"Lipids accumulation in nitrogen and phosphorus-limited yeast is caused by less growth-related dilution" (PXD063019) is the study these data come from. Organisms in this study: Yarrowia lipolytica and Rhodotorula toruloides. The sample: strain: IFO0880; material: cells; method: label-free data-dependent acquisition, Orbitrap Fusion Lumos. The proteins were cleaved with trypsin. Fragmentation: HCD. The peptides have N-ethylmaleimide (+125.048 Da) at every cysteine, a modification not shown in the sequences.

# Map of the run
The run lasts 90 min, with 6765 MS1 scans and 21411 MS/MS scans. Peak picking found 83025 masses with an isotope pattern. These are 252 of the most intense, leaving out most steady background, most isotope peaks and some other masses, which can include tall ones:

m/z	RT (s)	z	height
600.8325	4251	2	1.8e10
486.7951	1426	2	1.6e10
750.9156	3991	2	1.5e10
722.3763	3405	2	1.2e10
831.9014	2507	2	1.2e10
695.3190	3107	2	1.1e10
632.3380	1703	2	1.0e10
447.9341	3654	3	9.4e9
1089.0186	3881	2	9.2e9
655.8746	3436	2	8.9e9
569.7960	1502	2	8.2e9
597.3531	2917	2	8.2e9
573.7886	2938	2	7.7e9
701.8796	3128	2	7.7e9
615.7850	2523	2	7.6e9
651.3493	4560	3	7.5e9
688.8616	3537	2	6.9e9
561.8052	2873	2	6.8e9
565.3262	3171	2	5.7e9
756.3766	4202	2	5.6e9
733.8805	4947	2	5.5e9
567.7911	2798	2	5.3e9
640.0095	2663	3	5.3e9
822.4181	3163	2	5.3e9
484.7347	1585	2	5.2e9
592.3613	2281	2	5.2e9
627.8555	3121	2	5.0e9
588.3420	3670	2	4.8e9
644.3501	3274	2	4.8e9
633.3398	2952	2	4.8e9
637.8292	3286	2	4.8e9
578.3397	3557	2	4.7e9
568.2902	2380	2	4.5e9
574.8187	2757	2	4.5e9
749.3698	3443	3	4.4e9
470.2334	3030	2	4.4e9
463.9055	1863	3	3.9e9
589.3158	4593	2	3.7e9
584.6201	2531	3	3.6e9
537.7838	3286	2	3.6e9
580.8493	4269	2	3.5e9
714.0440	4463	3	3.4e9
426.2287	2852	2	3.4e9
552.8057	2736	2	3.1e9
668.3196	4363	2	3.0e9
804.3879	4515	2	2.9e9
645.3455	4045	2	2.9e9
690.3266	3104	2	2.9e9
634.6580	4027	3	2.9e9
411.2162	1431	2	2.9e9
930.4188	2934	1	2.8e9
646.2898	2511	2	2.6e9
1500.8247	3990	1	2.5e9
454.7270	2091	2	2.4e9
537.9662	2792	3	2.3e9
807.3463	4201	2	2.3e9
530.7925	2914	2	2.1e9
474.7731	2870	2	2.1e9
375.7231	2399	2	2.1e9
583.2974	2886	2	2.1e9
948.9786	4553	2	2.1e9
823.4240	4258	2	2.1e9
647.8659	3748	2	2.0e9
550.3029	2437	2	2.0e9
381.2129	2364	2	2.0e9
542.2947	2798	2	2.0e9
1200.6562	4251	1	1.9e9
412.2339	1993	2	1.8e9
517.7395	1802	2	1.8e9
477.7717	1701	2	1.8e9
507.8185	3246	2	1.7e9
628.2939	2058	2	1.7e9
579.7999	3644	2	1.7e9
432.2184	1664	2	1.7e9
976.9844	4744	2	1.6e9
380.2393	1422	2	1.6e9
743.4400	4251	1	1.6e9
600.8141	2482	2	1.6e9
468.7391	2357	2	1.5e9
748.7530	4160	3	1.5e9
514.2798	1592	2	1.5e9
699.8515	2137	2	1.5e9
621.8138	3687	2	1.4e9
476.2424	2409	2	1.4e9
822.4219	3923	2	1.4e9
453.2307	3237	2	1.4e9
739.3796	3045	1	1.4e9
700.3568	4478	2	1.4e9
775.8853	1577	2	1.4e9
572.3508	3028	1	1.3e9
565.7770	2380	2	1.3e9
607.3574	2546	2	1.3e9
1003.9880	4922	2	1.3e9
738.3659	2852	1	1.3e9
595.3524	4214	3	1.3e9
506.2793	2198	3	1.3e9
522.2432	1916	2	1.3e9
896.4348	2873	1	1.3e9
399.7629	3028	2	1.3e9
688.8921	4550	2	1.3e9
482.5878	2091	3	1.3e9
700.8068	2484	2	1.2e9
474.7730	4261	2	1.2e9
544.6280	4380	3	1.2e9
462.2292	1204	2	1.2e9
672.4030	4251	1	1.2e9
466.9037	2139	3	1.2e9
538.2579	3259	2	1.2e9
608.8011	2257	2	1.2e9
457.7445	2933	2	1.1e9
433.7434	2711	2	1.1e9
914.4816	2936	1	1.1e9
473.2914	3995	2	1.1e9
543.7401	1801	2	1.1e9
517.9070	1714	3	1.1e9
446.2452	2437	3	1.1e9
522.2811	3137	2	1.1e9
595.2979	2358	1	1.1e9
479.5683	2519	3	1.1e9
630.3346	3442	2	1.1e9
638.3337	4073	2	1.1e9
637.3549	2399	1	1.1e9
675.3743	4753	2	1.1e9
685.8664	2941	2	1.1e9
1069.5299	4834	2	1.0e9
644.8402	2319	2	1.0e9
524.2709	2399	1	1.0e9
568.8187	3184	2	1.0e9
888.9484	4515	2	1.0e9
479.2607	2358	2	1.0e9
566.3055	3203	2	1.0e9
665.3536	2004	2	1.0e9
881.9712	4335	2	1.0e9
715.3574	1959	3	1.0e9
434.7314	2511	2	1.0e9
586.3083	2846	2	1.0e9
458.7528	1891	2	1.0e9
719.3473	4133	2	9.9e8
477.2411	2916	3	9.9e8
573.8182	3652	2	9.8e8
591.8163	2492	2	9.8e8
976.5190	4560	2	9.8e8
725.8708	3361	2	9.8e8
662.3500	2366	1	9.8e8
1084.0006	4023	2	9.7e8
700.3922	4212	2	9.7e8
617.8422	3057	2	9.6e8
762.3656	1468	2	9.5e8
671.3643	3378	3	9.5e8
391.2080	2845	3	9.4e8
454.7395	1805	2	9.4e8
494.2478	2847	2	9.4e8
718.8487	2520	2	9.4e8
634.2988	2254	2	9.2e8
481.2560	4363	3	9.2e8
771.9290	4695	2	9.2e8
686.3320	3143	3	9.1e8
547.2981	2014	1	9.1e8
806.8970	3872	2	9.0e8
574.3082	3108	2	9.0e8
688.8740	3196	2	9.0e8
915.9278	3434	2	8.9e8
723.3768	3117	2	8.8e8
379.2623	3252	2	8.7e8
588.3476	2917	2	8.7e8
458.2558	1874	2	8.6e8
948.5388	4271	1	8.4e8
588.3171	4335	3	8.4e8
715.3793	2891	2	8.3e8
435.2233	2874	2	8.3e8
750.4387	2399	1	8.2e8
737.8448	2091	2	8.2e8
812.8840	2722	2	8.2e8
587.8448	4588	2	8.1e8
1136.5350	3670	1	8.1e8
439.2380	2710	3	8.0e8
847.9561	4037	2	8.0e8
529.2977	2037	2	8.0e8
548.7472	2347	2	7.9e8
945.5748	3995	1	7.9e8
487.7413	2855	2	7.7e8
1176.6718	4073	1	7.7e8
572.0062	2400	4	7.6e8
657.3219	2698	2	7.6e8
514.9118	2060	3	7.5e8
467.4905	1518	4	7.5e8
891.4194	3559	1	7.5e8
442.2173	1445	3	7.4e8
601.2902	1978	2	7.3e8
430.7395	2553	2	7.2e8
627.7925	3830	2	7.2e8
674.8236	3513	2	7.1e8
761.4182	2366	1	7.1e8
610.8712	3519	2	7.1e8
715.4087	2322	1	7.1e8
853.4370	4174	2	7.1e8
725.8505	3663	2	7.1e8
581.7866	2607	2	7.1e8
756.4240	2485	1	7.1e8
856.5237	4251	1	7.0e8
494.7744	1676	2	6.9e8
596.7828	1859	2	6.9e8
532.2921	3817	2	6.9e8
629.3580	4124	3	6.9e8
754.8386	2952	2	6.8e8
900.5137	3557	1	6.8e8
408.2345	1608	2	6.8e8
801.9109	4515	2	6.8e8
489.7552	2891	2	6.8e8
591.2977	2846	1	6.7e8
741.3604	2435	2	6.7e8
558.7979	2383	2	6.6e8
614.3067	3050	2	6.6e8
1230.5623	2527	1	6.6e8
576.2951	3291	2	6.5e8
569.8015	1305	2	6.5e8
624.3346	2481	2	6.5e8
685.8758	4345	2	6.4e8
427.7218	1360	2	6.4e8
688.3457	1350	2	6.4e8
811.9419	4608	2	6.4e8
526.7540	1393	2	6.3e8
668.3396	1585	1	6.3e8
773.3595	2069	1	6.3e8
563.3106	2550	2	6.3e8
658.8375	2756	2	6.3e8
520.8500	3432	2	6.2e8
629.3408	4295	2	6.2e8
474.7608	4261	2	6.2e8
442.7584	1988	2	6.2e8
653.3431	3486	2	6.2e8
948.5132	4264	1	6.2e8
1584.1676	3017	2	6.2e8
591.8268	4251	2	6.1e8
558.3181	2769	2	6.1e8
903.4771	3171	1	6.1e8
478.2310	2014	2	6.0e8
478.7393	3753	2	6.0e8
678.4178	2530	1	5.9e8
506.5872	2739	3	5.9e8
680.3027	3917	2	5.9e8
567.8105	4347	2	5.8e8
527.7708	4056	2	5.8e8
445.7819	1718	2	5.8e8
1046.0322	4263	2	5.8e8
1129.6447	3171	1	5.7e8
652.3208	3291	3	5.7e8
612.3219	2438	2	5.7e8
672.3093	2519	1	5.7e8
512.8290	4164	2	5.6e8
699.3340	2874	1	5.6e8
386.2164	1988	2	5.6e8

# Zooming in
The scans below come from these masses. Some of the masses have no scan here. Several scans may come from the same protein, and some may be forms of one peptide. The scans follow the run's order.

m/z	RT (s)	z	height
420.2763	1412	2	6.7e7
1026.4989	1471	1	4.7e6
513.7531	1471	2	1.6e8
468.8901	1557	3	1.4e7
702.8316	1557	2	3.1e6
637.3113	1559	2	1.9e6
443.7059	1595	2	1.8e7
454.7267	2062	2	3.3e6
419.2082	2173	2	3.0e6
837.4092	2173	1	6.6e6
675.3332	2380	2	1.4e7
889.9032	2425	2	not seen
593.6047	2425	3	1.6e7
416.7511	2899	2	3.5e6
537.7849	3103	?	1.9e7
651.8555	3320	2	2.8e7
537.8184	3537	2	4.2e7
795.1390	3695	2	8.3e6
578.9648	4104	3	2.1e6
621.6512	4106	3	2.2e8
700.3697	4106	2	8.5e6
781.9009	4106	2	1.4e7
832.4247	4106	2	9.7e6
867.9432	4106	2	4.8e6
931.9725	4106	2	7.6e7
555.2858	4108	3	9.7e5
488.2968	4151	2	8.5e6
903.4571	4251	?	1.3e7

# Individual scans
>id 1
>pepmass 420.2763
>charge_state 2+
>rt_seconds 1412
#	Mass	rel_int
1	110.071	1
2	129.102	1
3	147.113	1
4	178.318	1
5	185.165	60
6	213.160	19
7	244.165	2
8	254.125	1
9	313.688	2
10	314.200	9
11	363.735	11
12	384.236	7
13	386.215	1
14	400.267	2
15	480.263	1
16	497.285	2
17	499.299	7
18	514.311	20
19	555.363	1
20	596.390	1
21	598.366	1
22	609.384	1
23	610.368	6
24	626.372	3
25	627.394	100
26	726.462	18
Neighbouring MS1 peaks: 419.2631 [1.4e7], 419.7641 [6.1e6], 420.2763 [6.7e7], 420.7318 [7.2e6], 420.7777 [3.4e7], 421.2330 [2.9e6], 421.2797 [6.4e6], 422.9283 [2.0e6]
Identified fragments: y(1) 147.113, y(2) 244.165, y(3) 400.267, y(4) 514.311, y(5) 627.394, y(5)²⁺ 314.200, y(6) 726.462, y(6)²⁺ 363.735, b(2) 213.160, b(5) 596.390, y(1)-H2O 129.102, y(4)-NH3 497.285, y(5)-NH3 610.368, a(2) 185.165, LNR internal 384.236
Proposed peptide: LVLNRPK - 99%
From: 3-hydroxyisobutyryl-CoA hydrolase (FGENESH: predicted gene_7.106, A0A0K3CH59)

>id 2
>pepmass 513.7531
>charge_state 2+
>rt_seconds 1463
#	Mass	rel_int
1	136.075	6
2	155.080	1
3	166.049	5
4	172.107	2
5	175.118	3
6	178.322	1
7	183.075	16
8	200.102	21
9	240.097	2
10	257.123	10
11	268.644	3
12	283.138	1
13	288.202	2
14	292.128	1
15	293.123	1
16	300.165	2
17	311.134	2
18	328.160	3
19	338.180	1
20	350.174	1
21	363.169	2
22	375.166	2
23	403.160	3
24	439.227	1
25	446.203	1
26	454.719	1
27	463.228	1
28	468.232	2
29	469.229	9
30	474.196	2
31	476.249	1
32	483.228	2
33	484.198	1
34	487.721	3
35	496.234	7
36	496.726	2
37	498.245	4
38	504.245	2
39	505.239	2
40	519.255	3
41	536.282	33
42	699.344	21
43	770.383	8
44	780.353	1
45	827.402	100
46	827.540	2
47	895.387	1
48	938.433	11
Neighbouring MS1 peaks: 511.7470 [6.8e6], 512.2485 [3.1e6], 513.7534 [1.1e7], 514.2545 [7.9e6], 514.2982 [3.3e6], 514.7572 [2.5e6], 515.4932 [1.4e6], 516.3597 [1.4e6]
Identified fragments: y(1) 175.118, y(2) 338.180, y(3) 439.227, y(4) 536.282, y(4)²⁺ 268.644, y(5) 699.344, y(5)²⁺ 350.174, y(6) 770.383, y(7) 827.402, b(2) 200.102, b(3) 257.123, b(4) 328.160, y(4)-NH3 519.255, y(8)-NH3 938.433, y(8)-H2O²⁺ 469.229, b(2)-NH3 183.075, b(3)-NH3 240.097, b(4)-NH3 311.134, b(5)-NH3 474.196, a(2) 172.107, a(4) 300.165, prec-NH3²⁺ 505.239, GAY internal 292.128, imm Y 136.075
Proposed peptide: AQGAYPTYR - 99%
From: 3-hydroxyisobutyryl-CoA hydrolase (FGENESH: predicted gene_7.106, A0A0K3CH59)

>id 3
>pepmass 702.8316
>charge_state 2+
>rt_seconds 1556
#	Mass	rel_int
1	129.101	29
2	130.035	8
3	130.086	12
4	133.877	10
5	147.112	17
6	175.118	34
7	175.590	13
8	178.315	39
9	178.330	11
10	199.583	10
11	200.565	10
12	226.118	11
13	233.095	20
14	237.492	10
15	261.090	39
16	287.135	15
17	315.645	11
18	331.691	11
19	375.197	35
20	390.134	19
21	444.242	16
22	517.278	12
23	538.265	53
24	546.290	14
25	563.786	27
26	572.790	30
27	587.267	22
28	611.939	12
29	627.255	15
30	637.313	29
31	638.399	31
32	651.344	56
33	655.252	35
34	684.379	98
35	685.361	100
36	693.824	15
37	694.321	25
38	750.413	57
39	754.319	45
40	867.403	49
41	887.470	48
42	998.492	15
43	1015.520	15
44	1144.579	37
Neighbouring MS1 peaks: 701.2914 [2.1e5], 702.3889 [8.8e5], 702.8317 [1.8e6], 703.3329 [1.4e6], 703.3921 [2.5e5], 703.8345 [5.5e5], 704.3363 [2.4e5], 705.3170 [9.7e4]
Identified fragments: y(1) 147.112, y(4) 375.197, y(5) 538.265, y(6) 651.344, y(7) 750.413, y(8) 887.470, y(8)²⁺ 444.242, y(9) 1015.520, y(10) 1144.579, y(10)²⁺ 572.790, y(11)²⁺ 637.313, b(2) 261.090, b(3) 390.134, b(5) 655.252, b(6) 754.319, b(7) 867.403, y(1)-H2O 129.101, y(1)-NH3 130.086, y(9)-NH3 998.492, y(10)-H2O²⁺ 563.786, a(2) 233.095, a(5) 627.255, prec-H2O²⁺ 693.824, prec-NH3²⁺ 694.321
Proposed peptide: MEEQHVIYGGNK - 99%
From: Alpha-1,2-mannosyltransferase (FGENESH: predicted gene_13.21, A0A0K3CPF5)

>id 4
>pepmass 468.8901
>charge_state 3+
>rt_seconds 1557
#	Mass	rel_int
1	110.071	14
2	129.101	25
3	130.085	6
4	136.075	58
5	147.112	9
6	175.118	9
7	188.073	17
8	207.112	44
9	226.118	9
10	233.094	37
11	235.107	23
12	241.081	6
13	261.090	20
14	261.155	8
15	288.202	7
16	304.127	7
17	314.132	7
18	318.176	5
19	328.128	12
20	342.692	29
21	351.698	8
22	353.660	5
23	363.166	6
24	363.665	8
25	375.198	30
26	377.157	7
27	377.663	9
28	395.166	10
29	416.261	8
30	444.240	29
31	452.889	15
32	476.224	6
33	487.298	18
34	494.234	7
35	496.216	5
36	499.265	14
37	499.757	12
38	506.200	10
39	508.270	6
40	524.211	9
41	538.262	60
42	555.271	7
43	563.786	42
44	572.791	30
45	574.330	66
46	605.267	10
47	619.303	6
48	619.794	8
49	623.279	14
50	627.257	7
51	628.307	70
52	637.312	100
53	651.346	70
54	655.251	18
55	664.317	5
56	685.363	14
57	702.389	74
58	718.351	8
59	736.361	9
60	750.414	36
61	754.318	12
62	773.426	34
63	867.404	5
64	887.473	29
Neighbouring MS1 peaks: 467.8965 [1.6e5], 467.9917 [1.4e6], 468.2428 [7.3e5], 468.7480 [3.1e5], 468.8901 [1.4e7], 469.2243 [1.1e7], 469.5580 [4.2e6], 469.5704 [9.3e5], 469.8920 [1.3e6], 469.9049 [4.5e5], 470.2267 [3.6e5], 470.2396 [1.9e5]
The same neutral mass as scan 3, in a different charge state and at about the same time. The peaks in common include that scan's y(4), y(5), y(6), y(7), y(8), y(8)²⁺, y(10)²⁺ and y(11)²⁺.
Identified fragments: y(1) 147.112, y(2) 261.155, y(3) 318.176, y(4) 375.198, y(5) 538.262, y(6) 651.346, y(7) 750.414, y(8) 887.473, y(8)²⁺ 444.240, y(9)²⁺ 508.270, y(10)²⁺ 572.791, y(11)²⁺ 637.312, b(2) 261.090, b(5) 655.251, b(5)²⁺ 328.128, b(6) 754.318, b(6)²⁺ 377.663, b(7) 867.404, y(1)-H2O 129.101, y(1)-NH3 130.085, y(9)-NH3²⁺ 499.757, y(10)-H2O²⁺ 563.786, y(11)-H2O²⁺ 628.307, a(2) 233.094, a(5) 627.257, EQH-H2O internal 377.157, EQH internal 395.166, EQHV internal 494.234, EEQH internal 524.211, imm H 110.071, imm Y 136.075
Proposed peptide: MEEQHVIYGGNK - 99%
From: Alpha-1,2-mannosyltransferase (FGENESH: predicted gene_13.21, A0A0K3CPF5)

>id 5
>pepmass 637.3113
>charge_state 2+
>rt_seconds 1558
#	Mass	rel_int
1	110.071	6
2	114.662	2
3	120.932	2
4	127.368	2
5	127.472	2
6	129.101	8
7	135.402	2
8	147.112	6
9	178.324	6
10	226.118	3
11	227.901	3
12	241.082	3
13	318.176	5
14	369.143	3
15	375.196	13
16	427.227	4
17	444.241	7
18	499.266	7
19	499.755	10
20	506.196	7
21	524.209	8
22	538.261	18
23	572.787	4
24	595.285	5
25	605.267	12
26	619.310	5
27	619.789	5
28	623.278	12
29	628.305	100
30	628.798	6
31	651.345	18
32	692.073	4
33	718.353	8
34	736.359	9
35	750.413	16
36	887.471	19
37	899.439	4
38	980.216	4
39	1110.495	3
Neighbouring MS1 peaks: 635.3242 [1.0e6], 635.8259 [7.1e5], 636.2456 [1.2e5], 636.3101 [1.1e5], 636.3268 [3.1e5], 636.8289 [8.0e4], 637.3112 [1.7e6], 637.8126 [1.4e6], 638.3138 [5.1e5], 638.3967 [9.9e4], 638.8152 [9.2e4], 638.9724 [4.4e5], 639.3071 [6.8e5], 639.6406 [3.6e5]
Compared with scan 4, this peptide measures about 131.04 Da lighter. The peaks in common include that scan's y(3), y(4), y(5), y(6), y(7), y(8), y(8)²⁺ and y(10)²⁺. Shifted by that mass: that scan's b(5) to 524.209 (b(4) here), b(6) to 623.278 (b(5) here), b(7) to 736.359 (b(6) here).
Identified fragments: y(1) 147.112, y(3) 318.176, y(4) 375.196, y(5) 538.261, y(6) 651.345, y(7) 750.413, y(8) 887.471, y(8)²⁺ 444.241, y(10)²⁺ 572.787, b(4) 524.209, b(5) 623.278, b(6) 736.359, y(1)-H2O 129.101, y(9)-NH3²⁺ 499.755, b(2)-H2O 241.082, b(3)-H2O 369.143, b(4)-H2O 506.196, b(5)-H2O 605.267, b(6)-H2O 718.353, a(5) 595.285, prec-H2O²⁺ 628.305, prec-NH3²⁺ 628.798, imm H 110.071
Proposed peptide: EEQHVIYGGNK - 99%
From: Alpha-1,2-mannosyltransferase (FGENESH: predicted gene_13.21, A0A0K3CPF5)

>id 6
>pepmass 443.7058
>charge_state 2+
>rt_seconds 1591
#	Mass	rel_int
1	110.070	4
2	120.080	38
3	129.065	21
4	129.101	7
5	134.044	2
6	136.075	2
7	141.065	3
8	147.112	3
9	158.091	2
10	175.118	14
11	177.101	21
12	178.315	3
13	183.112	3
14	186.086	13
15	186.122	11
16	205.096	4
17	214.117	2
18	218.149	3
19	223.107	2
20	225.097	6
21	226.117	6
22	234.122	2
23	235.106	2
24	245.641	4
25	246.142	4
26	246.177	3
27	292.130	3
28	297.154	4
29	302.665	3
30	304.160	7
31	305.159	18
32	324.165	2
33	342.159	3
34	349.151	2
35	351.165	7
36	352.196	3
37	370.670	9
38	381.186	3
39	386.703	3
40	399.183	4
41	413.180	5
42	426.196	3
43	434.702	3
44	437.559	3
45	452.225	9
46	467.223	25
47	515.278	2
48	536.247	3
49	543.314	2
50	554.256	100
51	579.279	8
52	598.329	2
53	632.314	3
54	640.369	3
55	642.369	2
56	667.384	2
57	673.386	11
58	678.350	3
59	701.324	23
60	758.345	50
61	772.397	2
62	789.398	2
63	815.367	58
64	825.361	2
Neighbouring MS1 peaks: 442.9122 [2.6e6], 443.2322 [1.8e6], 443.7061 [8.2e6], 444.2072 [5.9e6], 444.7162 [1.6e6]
Identified fragments: y(1) 175.118, y(2) 304.160, y(3) 467.223, y(4) 554.256, y(5) 701.324, y(5)²⁺ 351.165, y(6) 758.345, y(7) 815.367, b(2) 129.065, b(3) 186.086, y(4)-H2O 536.247, y(5)-H2O²⁺ 342.159, y(6)-H2O²⁺ 370.670, y(7)-H2O²⁺ 399.183, a(3) 158.091, prec-H2O²⁺ 434.702, GF-CO internal 177.101, GF internal 205.096, FS internal 235.106, GFS internal 292.130, GGFS internal 349.151, imm F 120.080, imm Y 136.075
Proposed peptide: AGGFSYER - 99%
From: Alpha-1,2-mannosyltransferase (FGENESH: predicted gene_13.21, A0A0K3CPF5)

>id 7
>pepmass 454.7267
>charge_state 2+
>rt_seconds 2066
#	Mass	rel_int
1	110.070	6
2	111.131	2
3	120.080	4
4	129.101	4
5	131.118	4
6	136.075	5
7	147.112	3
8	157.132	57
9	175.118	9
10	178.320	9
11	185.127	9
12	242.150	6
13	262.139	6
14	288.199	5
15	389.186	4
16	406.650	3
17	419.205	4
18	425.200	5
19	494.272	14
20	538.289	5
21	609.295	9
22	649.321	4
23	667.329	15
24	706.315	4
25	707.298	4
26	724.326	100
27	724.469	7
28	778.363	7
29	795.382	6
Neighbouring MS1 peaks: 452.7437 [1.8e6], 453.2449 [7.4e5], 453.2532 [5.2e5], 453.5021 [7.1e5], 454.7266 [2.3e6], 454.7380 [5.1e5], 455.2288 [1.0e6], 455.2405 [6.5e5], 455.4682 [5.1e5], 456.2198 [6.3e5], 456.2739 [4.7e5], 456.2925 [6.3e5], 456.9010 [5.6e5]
Identified fragments: y(1) 175.118, y(4) 494.272, y(5) 609.295, y(6) 724.326, y(7)²⁺ 419.205, b(2) 185.127, y(6)-H2O 706.315, y(6)-NH3 707.298, a(2) 157.132, imm F 120.080
Proposed peptide: AIDDTFAR - 90%
From: 3-hydroxyisobutyryl-CoA hydrolase (FGENESH: predicted gene_7.106, A0A0K3CH59)

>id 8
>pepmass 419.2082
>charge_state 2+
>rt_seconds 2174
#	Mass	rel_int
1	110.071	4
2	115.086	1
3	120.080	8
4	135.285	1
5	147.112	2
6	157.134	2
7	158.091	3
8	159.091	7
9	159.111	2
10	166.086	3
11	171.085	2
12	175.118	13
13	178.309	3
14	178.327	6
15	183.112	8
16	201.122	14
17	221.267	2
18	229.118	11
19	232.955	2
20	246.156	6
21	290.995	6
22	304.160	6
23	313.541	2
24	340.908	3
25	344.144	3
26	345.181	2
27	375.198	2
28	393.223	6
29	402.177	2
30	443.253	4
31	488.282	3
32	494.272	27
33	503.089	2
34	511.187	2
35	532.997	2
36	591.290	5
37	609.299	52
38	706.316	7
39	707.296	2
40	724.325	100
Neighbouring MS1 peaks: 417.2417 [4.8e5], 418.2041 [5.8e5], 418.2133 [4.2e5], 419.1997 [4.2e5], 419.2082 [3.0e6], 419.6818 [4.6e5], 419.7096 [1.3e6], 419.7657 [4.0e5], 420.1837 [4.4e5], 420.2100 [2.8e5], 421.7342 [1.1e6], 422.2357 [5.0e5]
Compared with scan 7, this peptide measures about 71.04 Da lighter. Shared peaks include that scan's y(1), y(4), y(5) and y(6).
Identified fragments: y(1) 175.118, y(2) 246.156, y(3) 393.223, y(4) 494.272, y(5) 609.299, y(6) 724.325, b(2) 229.118, b(3) 344.144, y(1)-NH3 158.091, y(5)-H2O 591.290, y(6)-H2O 706.316, y(6)-NH3 707.296, a(2) 201.122, imm F 120.080
Proposed peptide: IDDTFAR - 99%
From: 3-hydroxyisobutyryl-CoA hydrolase (FGENESH: predicted gene_7.106, A0A0K3CH59)

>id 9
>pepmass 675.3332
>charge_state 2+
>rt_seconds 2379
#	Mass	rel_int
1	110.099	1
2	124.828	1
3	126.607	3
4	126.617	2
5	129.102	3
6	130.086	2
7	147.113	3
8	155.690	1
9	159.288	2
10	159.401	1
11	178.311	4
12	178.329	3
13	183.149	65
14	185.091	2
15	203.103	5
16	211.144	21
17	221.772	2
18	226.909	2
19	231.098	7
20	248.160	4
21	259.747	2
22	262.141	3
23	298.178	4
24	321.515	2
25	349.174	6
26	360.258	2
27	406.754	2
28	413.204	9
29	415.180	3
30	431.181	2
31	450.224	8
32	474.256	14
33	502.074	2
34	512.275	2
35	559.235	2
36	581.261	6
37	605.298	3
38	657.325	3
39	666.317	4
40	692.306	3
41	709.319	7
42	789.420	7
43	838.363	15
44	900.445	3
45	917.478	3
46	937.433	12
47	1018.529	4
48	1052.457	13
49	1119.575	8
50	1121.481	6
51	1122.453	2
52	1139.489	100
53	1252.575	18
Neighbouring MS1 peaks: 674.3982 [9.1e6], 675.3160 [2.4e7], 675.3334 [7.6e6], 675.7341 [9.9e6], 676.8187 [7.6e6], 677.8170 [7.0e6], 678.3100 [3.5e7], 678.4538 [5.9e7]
Identified fragments: y(1) 147.113, y(2) 248.160, y(4) 474.256, y(5) 605.298, y(7) 789.420, y(8) 917.478, y(9) 1018.529, y(10) 1119.575, b(2) 231.098, y(1)-H2O 129.102, y(1)-NH3 130.086, y(8)-NH3 900.445, b(4)-H2O 415.180, a(2) 203.103
Proposed peptide: TETTQIAMPETK - 99%
From: 3-hydroxyisobutyryl-CoA hydrolase (FGENESH: predicted gene_7.106, A0A0K3CH59)

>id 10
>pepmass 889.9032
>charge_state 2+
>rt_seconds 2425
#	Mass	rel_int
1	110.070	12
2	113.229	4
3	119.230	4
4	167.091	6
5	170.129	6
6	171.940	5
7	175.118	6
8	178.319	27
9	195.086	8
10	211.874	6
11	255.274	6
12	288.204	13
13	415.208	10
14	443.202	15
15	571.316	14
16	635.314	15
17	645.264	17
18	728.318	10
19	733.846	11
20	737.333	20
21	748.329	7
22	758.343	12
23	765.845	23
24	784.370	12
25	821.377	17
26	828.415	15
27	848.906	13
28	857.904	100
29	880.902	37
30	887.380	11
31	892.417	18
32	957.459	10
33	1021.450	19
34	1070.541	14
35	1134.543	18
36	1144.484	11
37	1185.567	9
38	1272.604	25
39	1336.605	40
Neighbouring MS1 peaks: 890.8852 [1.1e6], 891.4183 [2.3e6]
Identified fragments: y(1) 175.118, y(2) 288.204, y(5) 635.314, y(7) 821.377, y(8) 892.417, y(9) 1021.450, y(10) 1134.543, y(12) 1336.605, y(13)²⁺ 737.333, y(14)²⁺ 765.845, b(4) 443.202, b(6) 645.264, b(7) 758.343, b(8) 887.380, b(11) 1144.484, y(5)-CH4SO 571.316, y(8)-CH4SO 828.415, y(9)-CH4SO 957.459, y(10)-CH4SO 1070.541, y(11)-CH4SO 1185.567, y(12)-CH4SO 1272.604, y(13)-H2O²⁺ 728.318, y(14)-CH4SO²⁺ 733.846, a(4) 415.208, prec-CH4SO²⁺ 857.904, prec-H2O²⁺ 880.902, GH-CO internal 167.091, GH internal 195.086, imm H 110.070
Proposed peptide: FTGHSDLEAADAM[Oxidation]ELR - 99%
From: 3-hydroxyisobutyryl-CoA hydrolase (FGENESH: predicted gene_7.106, A0A0K3CH59)

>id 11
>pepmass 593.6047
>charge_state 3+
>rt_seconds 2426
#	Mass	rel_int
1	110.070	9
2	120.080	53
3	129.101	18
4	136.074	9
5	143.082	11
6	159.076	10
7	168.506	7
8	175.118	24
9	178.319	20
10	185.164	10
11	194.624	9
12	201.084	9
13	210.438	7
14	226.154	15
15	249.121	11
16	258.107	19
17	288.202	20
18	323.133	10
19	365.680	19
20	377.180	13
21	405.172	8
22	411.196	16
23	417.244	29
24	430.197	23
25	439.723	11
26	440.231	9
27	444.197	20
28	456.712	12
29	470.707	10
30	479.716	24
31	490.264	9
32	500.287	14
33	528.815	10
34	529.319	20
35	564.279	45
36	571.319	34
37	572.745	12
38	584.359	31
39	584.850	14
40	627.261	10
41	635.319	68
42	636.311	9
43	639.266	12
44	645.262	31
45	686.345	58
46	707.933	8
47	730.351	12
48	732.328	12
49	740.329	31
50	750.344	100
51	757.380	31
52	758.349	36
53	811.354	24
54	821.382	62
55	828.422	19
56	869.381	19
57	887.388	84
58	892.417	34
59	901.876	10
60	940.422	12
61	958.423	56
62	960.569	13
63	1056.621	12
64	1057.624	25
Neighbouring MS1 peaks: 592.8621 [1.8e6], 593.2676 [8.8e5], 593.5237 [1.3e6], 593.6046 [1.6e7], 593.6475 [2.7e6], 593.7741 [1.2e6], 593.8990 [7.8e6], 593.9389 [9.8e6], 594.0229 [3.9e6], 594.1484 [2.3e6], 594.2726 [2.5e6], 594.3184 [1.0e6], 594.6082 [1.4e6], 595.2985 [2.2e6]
Same neutral mass as scan 10, at another charge and at about the same time. The peaks in common include scan 10's b(6), b(7), b(8), y(1), y(2), y(5), y(7) and y(8).
Identified fragments: y(1) 175.118, y(2) 288.202, y(3) 417.244, y(4) 564.279, y(5) 635.319, y(6) 750.344, y(7) 821.382, y(7)²⁺ 411.196, y(8) 892.417, b(2) 249.121, b(6) 645.262, b(6)²⁺ 323.133, b(7) 758.349, b(8) 887.388, b(8)²⁺ 444.197, b(9) 958.423, b(9)²⁺ 479.716, b(11)²⁺ 572.745, y(5)-CH4SO 571.319, y(6)-CH4SO 686.345, y(6)-H2O 732.328, y(7)-CH4SO 757.380, y(8)-CH4SO 828.422, b(7)-H2O 740.329, b(8)-H2O 869.381, b(9)-H2O 940.422, b(9)-H2O²⁺ 470.707, a(7) 730.351, AA internal 143.082, TG internal 159.076, EA internal 201.084, AAD internal 258.107, imm H 110.070, imm F 120.080
Proposed peptide: FTGHSDLEAADAM[Oxidation]ELR - 99%
From: 3-hydroxyisobutyryl-CoA hydrolase (FGENESH: predicted gene_7.106, A0A0K3CH59)

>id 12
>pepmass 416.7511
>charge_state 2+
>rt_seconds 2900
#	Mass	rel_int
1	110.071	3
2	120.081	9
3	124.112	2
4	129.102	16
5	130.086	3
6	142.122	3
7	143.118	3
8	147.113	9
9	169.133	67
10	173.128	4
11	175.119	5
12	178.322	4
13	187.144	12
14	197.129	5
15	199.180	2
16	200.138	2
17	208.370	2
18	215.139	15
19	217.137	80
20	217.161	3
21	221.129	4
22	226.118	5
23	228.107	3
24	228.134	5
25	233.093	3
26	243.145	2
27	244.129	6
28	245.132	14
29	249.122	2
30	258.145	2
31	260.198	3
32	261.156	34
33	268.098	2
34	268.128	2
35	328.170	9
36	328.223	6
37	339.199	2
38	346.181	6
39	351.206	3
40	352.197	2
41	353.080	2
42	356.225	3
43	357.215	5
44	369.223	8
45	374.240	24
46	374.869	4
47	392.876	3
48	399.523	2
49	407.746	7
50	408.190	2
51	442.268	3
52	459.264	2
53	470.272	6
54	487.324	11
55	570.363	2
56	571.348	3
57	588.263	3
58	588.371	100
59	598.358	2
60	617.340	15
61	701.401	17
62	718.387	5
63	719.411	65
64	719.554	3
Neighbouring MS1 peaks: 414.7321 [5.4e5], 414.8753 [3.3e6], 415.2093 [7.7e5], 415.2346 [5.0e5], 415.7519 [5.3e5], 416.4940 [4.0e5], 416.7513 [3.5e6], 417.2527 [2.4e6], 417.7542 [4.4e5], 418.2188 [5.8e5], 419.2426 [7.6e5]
Identified fragments: y(1) 147.113, y(2) 261.156, y(3) 374.240, y(4) 487.324, y(5) 588.371, y(6) 719.411, b(2) 245.132, b(3) 346.181, b(4) 459.264, y(1)-H2O 129.102, y(1)-NH3 130.086, y(2)-H2O 243.145, y(2)-NH3 244.129, y(3)-NH3 357.215, y(5)-H2O 570.363, y(5)-NH3 571.348, y(6)-H2O 701.401, y(6)-H2O²⁺ 351.206, b(3)-H2O 328.170, a(2) 217.137, prec-H2O²⁺ 407.746, TL-CO internal 187.144, TL-H2O internal 197.129, LN-CO internal 200.138, TL internal 215.139, LN internal 228.134, MT internal 233.093, TLL internal 328.223, TLLN internal 442.268
Proposed peptide: IMTLLNK - 99%
From: BY PROTMAP: gi|472582354|gb|EMS20046.1| cytoplasmic tRNA 2-thiolation protein 1 [Rhodosporidium toruloides NP11] gi|647400259|emb|CDR45560.1| RHTO0S11e01992g1_1 [Rhodosporidium toruloides] (FGENESH: predicted gene_3.71, A0A0K3C7R6)

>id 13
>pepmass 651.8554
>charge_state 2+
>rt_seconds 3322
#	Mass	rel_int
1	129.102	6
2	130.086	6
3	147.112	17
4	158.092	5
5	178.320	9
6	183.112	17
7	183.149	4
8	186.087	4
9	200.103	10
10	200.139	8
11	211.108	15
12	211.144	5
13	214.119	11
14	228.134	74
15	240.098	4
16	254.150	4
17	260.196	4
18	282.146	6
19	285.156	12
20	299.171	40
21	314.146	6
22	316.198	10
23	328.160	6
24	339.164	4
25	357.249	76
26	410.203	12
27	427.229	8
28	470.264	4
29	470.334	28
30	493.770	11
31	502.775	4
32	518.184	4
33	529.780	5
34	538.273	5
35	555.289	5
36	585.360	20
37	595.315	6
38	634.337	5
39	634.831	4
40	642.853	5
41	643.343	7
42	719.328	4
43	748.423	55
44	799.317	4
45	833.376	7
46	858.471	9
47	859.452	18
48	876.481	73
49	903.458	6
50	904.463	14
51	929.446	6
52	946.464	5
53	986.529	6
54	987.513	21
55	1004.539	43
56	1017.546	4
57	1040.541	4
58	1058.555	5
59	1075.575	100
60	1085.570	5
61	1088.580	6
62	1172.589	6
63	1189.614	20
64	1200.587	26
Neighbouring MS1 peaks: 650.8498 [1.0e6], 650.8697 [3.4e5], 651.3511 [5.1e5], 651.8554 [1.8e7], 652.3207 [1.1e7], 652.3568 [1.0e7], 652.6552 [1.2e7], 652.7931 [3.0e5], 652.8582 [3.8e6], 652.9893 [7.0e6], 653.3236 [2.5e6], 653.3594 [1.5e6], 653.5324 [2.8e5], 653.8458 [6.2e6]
Identified fragments: y(1) 147.112, y(2) 260.196, y(3) 357.249, y(4) 470.334, y(5) 585.360, y(6) 748.423, y(7) 876.481, y(8) 1004.539, y(8)²⁺ 502.775, y(9) 1075.575, y(10) 1189.614, y(10)²⁺ 595.315, b(2) 228.134, b(3) 299.171, b(4) 427.229, b(5) 555.289, b(7) 833.376, b(8) 946.464, y(1)-H2O 129.102, y(1)-NH3 130.086, y(7)-H2O 858.471, y(7)-NH3 859.452, y(8)-H2O 986.529, y(8)-NH3 987.513, y(8)-H2O²⁺ 493.770, y(9)-NH3 1058.555, y(9)-NH3²⁺ 529.780, y(10)-NH3 1172.589, b(2)-NH3 211.108, b(3)-NH3 282.146, b(4)-NH3 410.203, a(2) 200.139, prec-H2O²⁺ 642.853, prec-NH3²⁺ 643.343, NA-CO internal 158.092, LP-CO internal 183.149, NA internal 186.087, AQ internal 200.103, LP internal 211.144, NAQ internal 314.146, AQQ internal 328.160
Proposed peptide: LNAQQYDLPLK - 99%
From: BY PROTMAP: gi|472582354|gb|EMS20046.1| cytoplasmic tRNA 2-thiolation protein 1 [Rhodosporidium toruloides NP11] gi|647400259|emb|CDR45560.1| RHTO0S11e01992g1_1 [Rhodosporidium toruloides] (FGENESH: predicted gene_3.71, A0A0K3C7R6)

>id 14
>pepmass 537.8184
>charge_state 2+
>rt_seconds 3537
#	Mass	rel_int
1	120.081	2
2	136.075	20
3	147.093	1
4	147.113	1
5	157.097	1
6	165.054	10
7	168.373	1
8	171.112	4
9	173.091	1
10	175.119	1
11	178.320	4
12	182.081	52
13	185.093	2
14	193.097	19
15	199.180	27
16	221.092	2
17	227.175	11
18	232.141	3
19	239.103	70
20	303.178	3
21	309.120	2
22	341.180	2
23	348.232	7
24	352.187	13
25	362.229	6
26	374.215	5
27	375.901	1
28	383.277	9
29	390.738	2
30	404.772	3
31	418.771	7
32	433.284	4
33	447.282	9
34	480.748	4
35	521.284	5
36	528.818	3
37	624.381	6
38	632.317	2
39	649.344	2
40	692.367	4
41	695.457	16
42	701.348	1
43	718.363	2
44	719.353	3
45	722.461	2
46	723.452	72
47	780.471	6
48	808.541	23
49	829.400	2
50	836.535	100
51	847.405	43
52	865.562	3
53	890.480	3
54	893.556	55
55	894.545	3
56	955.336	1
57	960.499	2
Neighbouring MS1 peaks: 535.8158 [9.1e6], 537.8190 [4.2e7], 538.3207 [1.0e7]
Identified fragments: y(1) 182.081, y(2) 239.103, y(3) 352.187, y(7) 692.367, b(2) 227.175, b(3) 383.277, b(6) 624.381, b(7) 723.452, b(7)²⁺ 362.229, b(8) 836.535, b(8)²⁺ 418.771, b(9) 893.556, b(9)²⁺ 447.282, y(2)-H2O 221.092, a(2) 199.180, a(7) 695.457, a(8) 808.541, a(9) 865.562, prec-H2O²⁺ 528.818, GV internal 157.097, LG internal 171.112, PS internal 185.093, PSGV internal 341.180, imm Y 136.075
Proposed peptide: LLRPSGVLGY - 99%
From: Putative UbiE/COQ5 family methyltransferase (AAT19DRAFT_8873, A0A2T0AIF7)

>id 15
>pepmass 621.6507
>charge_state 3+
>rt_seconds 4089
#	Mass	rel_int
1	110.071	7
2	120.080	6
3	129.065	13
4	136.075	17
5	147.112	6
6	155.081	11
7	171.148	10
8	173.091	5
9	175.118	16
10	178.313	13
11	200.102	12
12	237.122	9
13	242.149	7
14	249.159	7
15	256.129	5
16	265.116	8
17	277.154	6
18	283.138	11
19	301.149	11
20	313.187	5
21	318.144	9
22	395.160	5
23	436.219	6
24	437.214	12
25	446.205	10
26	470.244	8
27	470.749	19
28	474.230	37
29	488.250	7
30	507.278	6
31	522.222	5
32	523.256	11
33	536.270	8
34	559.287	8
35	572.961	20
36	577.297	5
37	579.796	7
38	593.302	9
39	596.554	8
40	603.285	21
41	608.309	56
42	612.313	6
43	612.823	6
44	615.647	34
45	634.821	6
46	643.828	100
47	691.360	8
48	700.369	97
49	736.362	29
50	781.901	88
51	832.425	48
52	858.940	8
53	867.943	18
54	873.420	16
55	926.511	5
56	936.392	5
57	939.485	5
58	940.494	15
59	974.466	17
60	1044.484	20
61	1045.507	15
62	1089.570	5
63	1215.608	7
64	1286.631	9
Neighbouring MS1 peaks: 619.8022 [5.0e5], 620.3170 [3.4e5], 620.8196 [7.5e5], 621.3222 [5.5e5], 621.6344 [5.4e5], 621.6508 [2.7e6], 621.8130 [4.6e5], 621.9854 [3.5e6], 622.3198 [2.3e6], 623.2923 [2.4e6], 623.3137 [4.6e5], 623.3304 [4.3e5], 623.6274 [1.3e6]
Identified fragments: y(1) 175.118, y(4) 474.230, y(6) 736.362, y(7) 873.420, y(7)²⁺ 437.214, y(8) 974.466, y(9) 1045.507, y(9)²⁺ 523.256, y(10)²⁺ 579.796, y(11) 1215.608, y(11)²⁺ 608.309, y(12)²⁺ 643.828, y(13)²⁺ 700.369, y(14)²⁺ 781.901, y(15)²⁺ 832.425, y(16)²⁺ 867.943, b(2) 129.065, b(3) 200.102, b(4) 301.149, b(6) 577.297, y(12)-H2O²⁺ 634.821, y(13)-H2O²⁺ 691.360, y(16)-H2O²⁺ 858.940, b(4)-H2O 283.138, b(5)-H2O 446.205, b(6)-H2O 559.287, prec-H2O³⁺ 615.647, AT-H2O internal 155.081, AT internal 173.091, TY-CO internal 237.122, LAG internal 242.149, YL-CO internal 249.159, TY internal 265.116, YL internal 277.154, AGLA internal 313.187, imm H 110.071, imm Y 136.075
Proposed peptide: GAATYLAGLATHYVPSDR - 99%
From: 3-hydroxyisobutyryl-CoA hydrolase (FGENESH: predicted gene_7.106, A0A0K3CH59)

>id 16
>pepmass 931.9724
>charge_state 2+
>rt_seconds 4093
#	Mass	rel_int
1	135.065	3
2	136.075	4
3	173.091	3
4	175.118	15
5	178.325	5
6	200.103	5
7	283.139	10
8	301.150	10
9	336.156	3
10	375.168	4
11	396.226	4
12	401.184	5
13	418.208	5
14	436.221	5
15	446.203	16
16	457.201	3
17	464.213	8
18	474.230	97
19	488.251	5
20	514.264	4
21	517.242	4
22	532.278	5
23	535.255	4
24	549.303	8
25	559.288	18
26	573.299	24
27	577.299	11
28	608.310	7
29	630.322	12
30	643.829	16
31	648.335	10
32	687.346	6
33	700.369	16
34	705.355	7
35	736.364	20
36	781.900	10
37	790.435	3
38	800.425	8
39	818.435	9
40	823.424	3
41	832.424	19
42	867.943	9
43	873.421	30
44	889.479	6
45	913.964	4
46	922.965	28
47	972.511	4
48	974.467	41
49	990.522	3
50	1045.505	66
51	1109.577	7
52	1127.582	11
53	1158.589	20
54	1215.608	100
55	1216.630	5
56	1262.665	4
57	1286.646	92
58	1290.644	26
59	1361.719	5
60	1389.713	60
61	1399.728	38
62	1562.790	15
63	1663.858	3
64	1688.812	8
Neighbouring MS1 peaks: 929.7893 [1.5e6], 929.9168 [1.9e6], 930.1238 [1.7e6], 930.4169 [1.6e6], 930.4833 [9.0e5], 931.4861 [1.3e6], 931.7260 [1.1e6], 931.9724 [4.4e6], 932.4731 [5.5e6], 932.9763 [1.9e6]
The same neutral mass as scan 15, at another charge and at about the same time. Recurring here: that scan's y(9), y(11), y(11)²⁺, y(12)²⁺, y(13)²⁺, y(14)²⁺, y(15)²⁺ and y(16)²⁺.
Identified fragments: y(1) 175.118, y(4) 474.230, y(5) 573.299, y(6) 736.364, y(7) 873.421, y(8) 974.467, y(9) 1045.505, y(10) 1158.589, y(11) 1215.608, y(11)²⁺ 608.310, y(12) 1286.646, y(12)²⁺ 643.829, y(13) 1399.728, y(13)²⁺ 700.369, y(14) 1562.790, y(14)²⁺ 781.900, y(15)²⁺ 832.424, y(16)²⁺ 867.943, b(3) 200.103, b(4) 301.150, b(5) 464.213, b(6) 577.299, b(7) 648.335, b(8) 705.355, b(9) 818.435, b(10) 889.479, b(11) 990.522, b(12) 1127.582, b(13) 1290.644, b(14) 1389.713, b(17) 1688.812, y(4)-NH3 457.201, y(15)-H2O²⁺ 823.424, b(4)-H2O 283.139, b(5)-H2O 446.203, b(6)-H2O 559.288, b(7)-H2O 630.322, b(8)-H2O 687.346, b(9)-H2O 800.425, b(11)-H2O 972.511, b(12)-H2O 1109.577, a(5) 436.221, a(6) 549.303, a(14) 1361.719, prec-H2O²⁺ 922.965, AT internal 173.091, ATY internal 336.156, imm Y 136.075
Proposed peptide: GAATYLAGLATHYVPSDR - 99%
From: 3-hydroxyisobutyryl-CoA hydrolase (FGENESH: predicted gene_7.106, A0A0K3CH59)

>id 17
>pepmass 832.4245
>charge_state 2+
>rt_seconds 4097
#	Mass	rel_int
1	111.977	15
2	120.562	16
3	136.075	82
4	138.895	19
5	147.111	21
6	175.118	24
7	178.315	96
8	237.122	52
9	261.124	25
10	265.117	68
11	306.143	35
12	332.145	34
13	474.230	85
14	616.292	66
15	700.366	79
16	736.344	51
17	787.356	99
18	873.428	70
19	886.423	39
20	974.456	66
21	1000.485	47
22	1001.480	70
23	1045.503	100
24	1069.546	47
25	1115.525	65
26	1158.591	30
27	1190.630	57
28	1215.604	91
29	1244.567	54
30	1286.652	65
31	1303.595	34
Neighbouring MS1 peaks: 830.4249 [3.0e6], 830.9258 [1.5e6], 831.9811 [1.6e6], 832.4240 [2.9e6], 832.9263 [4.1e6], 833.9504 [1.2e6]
Against scan 16, the neutral mass is about 199.10 Da lighter. The two peak together, so the shorter may have broken off the longer in the ion source. Recurring here: that scan's y(4), y(7), y(8), y(9), y(10), y(11), y(12) and y(13)²⁺. Shifted by that mass: that scan's b(5) to 265.117 (b(2) here), b(14) to 1190.630 (b(11) here).
Identified fragments: y(1) 175.118, y(4) 474.230, y(7) 873.428, y(8) 974.456, y(9) 1045.503, y(10) 1158.591, y(11) 1215.604, y(12) 1286.652, y(13)²⁺ 700.366, b(2) 265.117, b(11) 1190.630, a(2) 237.122, imm Y 136.075
Proposed peptide: TYLAGLATHYVPSDR - 99%
From: 3-hydroxyisobutyryl-CoA hydrolase (FGENESH: predicted gene_7.106, A0A0K3CH59)

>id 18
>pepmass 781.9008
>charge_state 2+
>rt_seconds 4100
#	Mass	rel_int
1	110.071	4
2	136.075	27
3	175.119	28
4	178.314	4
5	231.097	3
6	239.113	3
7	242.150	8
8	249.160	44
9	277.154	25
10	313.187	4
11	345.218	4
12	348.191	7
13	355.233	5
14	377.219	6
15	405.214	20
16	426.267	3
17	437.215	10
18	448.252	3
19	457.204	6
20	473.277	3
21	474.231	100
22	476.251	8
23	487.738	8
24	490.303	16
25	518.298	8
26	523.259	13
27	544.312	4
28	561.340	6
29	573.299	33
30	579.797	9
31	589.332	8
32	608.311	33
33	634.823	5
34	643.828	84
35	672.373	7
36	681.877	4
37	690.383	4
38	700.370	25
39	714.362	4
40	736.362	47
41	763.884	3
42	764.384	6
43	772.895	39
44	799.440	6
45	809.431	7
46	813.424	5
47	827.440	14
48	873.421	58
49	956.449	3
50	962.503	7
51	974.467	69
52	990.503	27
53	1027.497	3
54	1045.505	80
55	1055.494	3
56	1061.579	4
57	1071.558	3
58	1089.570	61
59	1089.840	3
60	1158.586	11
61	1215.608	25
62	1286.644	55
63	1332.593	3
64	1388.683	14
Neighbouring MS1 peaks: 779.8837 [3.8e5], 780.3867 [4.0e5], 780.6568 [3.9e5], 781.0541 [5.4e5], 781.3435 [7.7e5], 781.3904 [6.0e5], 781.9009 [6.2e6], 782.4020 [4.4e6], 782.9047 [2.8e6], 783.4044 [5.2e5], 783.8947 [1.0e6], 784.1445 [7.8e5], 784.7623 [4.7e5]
Against scan 17, the neutral mass is about 101.05 Da lighter. The two peak together, so the shorter may have broken off the longer in the ion source. Shared peaks include that scan's y(4), y(7), y(8), y(9), y(10), y(11), y(12) and y(13)²⁺. Shifted by that mass: that scan's b(11) to 1089.570 (b(10) here).
Identified fragments: y(1) 175.119, y(4) 474.231, y(5) 573.299, y(6) 736.362, y(7) 873.421, y(7)²⁺ 437.215, y(8) 974.467, y(8)²⁺ 487.738, y(9) 1045.505, y(9)²⁺ 523.259, y(10) 1158.586, y(10)²⁺ 579.797, y(11) 1215.608, y(11)²⁺ 608.311, y(12) 1286.644, y(12)²⁺ 643.828, y(13)²⁺ 700.370, b(2) 277.154, b(3) 348.191, b(4) 405.214, b(5) 518.298, b(6) 589.332, b(7) 690.383, b(8) 827.440, b(9) 990.503, b(10) 1089.570, b(13) 1388.683, y(4)-NH3 457.204, y(8)-H2O 956.449, y(9)-H2O 1027.497, y(12)-H2O²⁺ 634.823, b(7)-H2O 672.373, b(8)-H2O 809.431, b(10)-H2O 1071.558, a(2) 249.160, a(4) 377.219, a(5) 490.303, a(6) 561.340, a(8) 799.440, a(9) 962.503, a(10) 1061.579, prec-H2O²⁺ 772.895, TH internal 239.113, LAG internal 242.150, AGLA internal 313.187, LAGL internal 355.233, imm H 110.071, imm Y 136.075
Proposed peptide: YLAGLATHYVPSDR - 99%
From: 3-hydroxyisobutyryl-CoA hydrolase (FGENESH: predicted gene_7.106, A0A0K3CH59)

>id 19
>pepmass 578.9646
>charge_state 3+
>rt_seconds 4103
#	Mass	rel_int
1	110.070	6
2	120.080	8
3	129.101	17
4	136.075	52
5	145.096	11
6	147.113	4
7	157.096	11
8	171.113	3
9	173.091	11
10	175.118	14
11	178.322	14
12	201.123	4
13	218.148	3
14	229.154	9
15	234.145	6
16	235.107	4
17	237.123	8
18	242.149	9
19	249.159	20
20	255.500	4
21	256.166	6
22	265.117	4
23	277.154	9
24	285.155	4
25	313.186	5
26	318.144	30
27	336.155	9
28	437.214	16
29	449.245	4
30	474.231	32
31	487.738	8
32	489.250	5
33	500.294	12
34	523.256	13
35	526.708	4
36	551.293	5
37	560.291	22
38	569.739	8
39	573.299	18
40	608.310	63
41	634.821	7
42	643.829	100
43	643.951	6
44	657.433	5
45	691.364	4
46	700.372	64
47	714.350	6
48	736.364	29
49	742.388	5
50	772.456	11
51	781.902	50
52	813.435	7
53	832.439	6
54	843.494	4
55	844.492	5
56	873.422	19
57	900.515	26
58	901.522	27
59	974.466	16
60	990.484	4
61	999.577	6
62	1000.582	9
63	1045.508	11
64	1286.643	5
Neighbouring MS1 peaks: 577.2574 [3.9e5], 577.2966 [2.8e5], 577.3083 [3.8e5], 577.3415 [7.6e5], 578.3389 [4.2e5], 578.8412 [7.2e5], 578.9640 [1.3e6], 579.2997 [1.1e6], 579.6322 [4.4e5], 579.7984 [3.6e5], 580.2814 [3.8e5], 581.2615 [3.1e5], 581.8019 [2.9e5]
Relative to scan 17, the neutral mass is about 71.04 Da heavier. Recurring here: scan 17's y(1), y(4), y(7), y(8), y(9), y(12) and y(13)²⁺. Moved by the same mass: scan 17's b(2) to 336.155 (b(3) here).
Identified fragments: y(1) 175.118, y(4) 474.231, y(5) 573.299, y(6) 736.364, y(7) 873.422, y(7)²⁺ 437.214, y(8) 974.466, y(8)²⁺ 487.738, y(9) 1045.508, y(9)²⁺ 523.256, y(11)²⁺ 608.310, y(12) 1286.643, y(12)²⁺ 643.829, y(13)²⁺ 700.372, y(14)²⁺ 781.902, b(2) 173.091, b(3) 336.155, y(12)-H2O²⁺ 634.821, y(13)-H2O²⁺ 691.364, b(3)-H2O 318.144, a(2) 145.096, GL internal 171.113, TY-CO internal 237.123, LAG internal 242.149, YL-CO internal 249.159, TY internal 265.117, YL internal 277.154, AGLA internal 313.186, imm H 110.070, imm Y 136.075
Proposed peptide: ATYLAGLATHYVPSDR - 99%
From: 3-hydroxyisobutyryl-CoA hydrolase (FGENESH: predicted gene_7.106, A0A0K3CH59)

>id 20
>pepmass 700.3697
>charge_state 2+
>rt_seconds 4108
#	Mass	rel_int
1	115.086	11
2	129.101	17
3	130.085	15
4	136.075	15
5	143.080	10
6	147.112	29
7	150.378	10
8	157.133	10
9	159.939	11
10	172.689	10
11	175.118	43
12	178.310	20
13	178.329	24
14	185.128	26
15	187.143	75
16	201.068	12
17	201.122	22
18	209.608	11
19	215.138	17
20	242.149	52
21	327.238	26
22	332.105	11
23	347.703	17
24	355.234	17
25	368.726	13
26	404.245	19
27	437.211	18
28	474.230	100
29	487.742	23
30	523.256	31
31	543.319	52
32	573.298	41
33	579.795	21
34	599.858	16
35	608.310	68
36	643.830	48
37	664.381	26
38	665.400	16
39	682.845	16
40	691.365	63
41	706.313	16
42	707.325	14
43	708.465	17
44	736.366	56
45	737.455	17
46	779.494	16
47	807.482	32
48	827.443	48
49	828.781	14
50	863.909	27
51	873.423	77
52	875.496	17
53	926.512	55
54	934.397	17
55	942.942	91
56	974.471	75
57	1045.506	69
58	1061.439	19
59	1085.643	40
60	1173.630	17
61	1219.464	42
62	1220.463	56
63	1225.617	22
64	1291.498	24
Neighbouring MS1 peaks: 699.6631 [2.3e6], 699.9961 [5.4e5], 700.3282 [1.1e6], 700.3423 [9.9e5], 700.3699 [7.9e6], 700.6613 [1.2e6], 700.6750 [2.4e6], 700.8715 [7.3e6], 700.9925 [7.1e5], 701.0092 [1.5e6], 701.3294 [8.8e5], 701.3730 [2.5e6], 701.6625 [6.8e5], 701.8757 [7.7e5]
Against scan 18, the neutral mass is about 163.06 Da lighter. The two peak together, so the shorter may have broken off the longer in the ion source. Shared peaks include that scan's y(7)²⁺, y(8), y(8)²⁺, y(9), y(9)²⁺, y(10)²⁺, y(11)²⁺ and y(12)²⁺. Shifted by that mass: scan 18's b(3) to 185.128 (b(2) here), b(4) to 242.149 (b(3) here), b(5) to 355.234 (b(4) here), b(8) to 664.381 (b(7) here), b(9) to 827.443 (b(8) here).
Identified fragments: y(1) 175.118, y(4) 474.230, y(5) 573.298, y(6) 736.366, y(7) 873.423, y(7)²⁺ 437.211, y(8) 974.471, y(8)²⁺ 487.742, y(9) 1045.506, y(9)²⁺ 523.256, y(10)²⁺ 579.795, y(11)²⁺ 608.310, y(12)²⁺ 643.830, b(2) 185.128, b(3) 242.149, b(4) 355.234, b(7) 664.381, b(8) 827.443, b(9) 926.512, b(12) 1225.617, a(2) 157.133, a(4) 327.238, prec-H2O²⁺ 691.365, imm Y 136.075
Proposed peptide: LAGLATHYVPSDR - 99%
From: 3-hydroxyisobutyryl-CoA hydrolase (FGENESH: predicted gene_7.106, A0A0K3CH59)

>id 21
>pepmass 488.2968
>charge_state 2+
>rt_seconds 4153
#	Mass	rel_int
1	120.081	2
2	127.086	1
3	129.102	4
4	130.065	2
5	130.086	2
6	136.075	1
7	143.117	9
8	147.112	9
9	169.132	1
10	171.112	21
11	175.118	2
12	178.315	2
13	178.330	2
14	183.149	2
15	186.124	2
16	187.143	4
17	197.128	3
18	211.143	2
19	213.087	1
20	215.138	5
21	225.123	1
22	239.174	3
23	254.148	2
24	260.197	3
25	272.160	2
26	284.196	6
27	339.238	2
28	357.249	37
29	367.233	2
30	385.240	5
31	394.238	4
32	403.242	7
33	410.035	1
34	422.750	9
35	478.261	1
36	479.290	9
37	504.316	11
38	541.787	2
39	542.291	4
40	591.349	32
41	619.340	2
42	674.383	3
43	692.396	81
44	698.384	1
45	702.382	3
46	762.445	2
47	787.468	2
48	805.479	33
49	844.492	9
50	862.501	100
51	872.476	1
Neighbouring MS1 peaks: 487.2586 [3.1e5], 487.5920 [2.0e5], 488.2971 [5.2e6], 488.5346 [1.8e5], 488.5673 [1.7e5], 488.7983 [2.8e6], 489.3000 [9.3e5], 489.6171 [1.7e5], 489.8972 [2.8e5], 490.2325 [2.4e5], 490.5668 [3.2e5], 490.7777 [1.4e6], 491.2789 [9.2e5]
Identified fragments: y(1) 147.112, y(2) 260.197, y(3) 357.249, y(4) 504.316, y(5) 591.349, y(6) 692.396, y(7) 805.479, y(7)²⁺ 403.242, y(8) 862.501, b(2) 171.112, b(3) 284.196, b(4) 385.240, b(6) 619.340, y(1)-H2O 129.102, y(1)-NH3 130.086, y(3)-H2O 339.238, y(6)-H2O 674.383, y(7)-H2O 787.468, y(7)-H2O²⁺ 394.238, y(8)-H2O 844.492, y(8)-H2O²⁺ 422.750, b(4)-H2O 367.233, b(7)-H2O 698.384, a(2) 143.117, prec-H2O²⁺ 479.290, PL-CO internal 183.149, LT-CO internal 187.143, LT-H2O internal 197.128, PL internal 211.143, LT internal 215.138, GLT-H2O internal 254.148, GLT internal 272.160, imm F 120.081
Proposed peptide: LGLTSFPLK - 99%
From: 3-hydroxyisobutyryl-CoA hydrolase (FGENESH: predicted gene_7.106, A0A0K3CH59)

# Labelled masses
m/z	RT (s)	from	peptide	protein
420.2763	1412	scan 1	LVLNRPK	3-hydroxyisobutyryl-CoA hydrolase (A0A0K3CH59)
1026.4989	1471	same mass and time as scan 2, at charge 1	AQGAYPTYR	3-hydroxyisobutyryl-CoA hydrolase (A0A0K3CH59)
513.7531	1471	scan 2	AQGAYPTYR	3-hydroxyisobutyryl-CoA hydrolase (A0A0K3CH59)
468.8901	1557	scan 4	MEEQHVIYGGNK	Alpha-1,2-mannosyltransferase (A0A0K3CPF5)
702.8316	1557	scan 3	MEEQHVIYGGNK	Alpha-1,2-mannosyltransferase (A0A0K3CPF5)
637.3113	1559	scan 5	EEQHVIYGGNK	Alpha-1,2-mannosyltransferase (A0A0K3CPF5)
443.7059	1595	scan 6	AGGFSYER	Alpha-1,2-mannosyltransferase (A0A0K3CPF5)
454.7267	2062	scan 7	AIDDTFAR	3-hydroxyisobutyryl-CoA hydrolase (A0A0K3CH59)
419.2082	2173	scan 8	IDDTFAR	3-hydroxyisobutyryl-CoA hydrolase (A0A0K3CH59)
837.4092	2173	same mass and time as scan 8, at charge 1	IDDTFAR	3-hydroxyisobutyryl-CoA hydrolase (A0A0K3CH59)
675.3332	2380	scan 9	TETTQIAMPETK	3-hydroxyisobutyryl-CoA hydrolase (A0A0K3CH59)
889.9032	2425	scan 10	FTGHSDLEAADAM[Oxidation]ELR	3-hydroxyisobutyryl-CoA hydrolase (A0A0K3CH59)
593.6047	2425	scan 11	FTGHSDLEAADAM[Oxidation]ELR	3-hydroxyisobutyryl-CoA hydrolase (A0A0K3CH59)
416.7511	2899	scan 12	IMTLLNK	BY PROTMAP: gi|472582354|gb|EMS20046.1| cytoplasmic tRNA 2-thiolation protein 1 [Rhodosporidium toruloides NP11] gi|647400259|emb|CDR45560.1| RHTO0S11e01992g1_1 [Rhodosporidium toruloides] (A0A0K3C7R6)
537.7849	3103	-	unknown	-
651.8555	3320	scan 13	LNAQQYDLPLK	BY PROTMAP: gi|472582354|gb|EMS20046.1| cytoplasmic tRNA 2-thiolation protein 1 [Rhodosporidium toruloides NP11] gi|647400259|emb|CDR45560.1| RHTO0S11e01992g1_1 [Rhodosporidium toruloides] (A0A0K3C7R6)
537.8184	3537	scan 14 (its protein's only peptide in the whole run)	LLRPSGVLGY	Putative UbiE/COQ5 family methyltransferase (A0A2T0AIF7) (rests on one peptide)
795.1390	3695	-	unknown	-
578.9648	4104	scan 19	ATYLAGLATHYVPSDR	3-hydroxyisobutyryl-CoA hydrolase (A0A0K3CH59)
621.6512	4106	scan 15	GAATYLAGLATHYVPSDR	3-hydroxyisobutyryl-CoA hydrolase (A0A0K3CH59)
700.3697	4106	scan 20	LAGLATHYVPSDR	3-hydroxyisobutyryl-CoA hydrolase (A0A0K3CH59)
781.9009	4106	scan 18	YLAGLATHYVPSDR	3-hydroxyisobutyryl-CoA hydrolase (A0A0K3CH59)
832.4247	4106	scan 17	TYLAGLATHYVPSDR	3-hydroxyisobutyryl-CoA hydrolase (A0A0K3CH59)
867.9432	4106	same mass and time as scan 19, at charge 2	ATYLAGLATHYVPSDR	3-hydroxyisobutyryl-CoA hydrolase (A0A0K3CH59)
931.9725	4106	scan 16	GAATYLAGLATHYVPSDR	3-hydroxyisobutyryl-CoA hydrolase (A0A0K3CH59)
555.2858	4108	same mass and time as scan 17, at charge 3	TYLAGLATHYVPSDR	3-hydroxyisobutyryl-CoA hydrolase (A0A0K3CH59)
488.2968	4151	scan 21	LGLTSFPLK	3-hydroxyisobutyryl-CoA hydrolase (A0A0K3CH59)
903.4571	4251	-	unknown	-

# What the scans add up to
- Scans 1, 2, 7, 8, 9, 10, 11, 15, 16, 17, 18, 19, 20 and 21: 12 peptides of 3-hydroxyisobutyryl-CoA hydrolase (FGENESH: predicted gene_7.106, A0A0K3CH59). These scans cover residues 65-71, 177-188, 212-238, 288-295, 327-342 and 459-467 of its 541 residues.
- Scans 3, 4, 5 and 6: 3 peptides of Alpha-1,2-mannosyltransferase (FGENESH: predicted gene_13.21, A0A0K3CPF5). These scans cover residues 181-192 and 325-332 of its 409 residues.
- Scans 12 and 13: 2 peptides of BY PROTMAP: gi|472582354|gb|EMS20046.1| cytoplasmic tRNA 2-thiolation protein 1 [Rhodosporidium toruloides NP11] gi|647400259|emb|CDR45560.1| RHTO0S11e01992g1_1 [Rhodosporidium toruloides] (FGENESH: predicted gene_3.71, A0A0K3C7R6). These scans cover residues 111-117 and 147-157 of its 426 residues.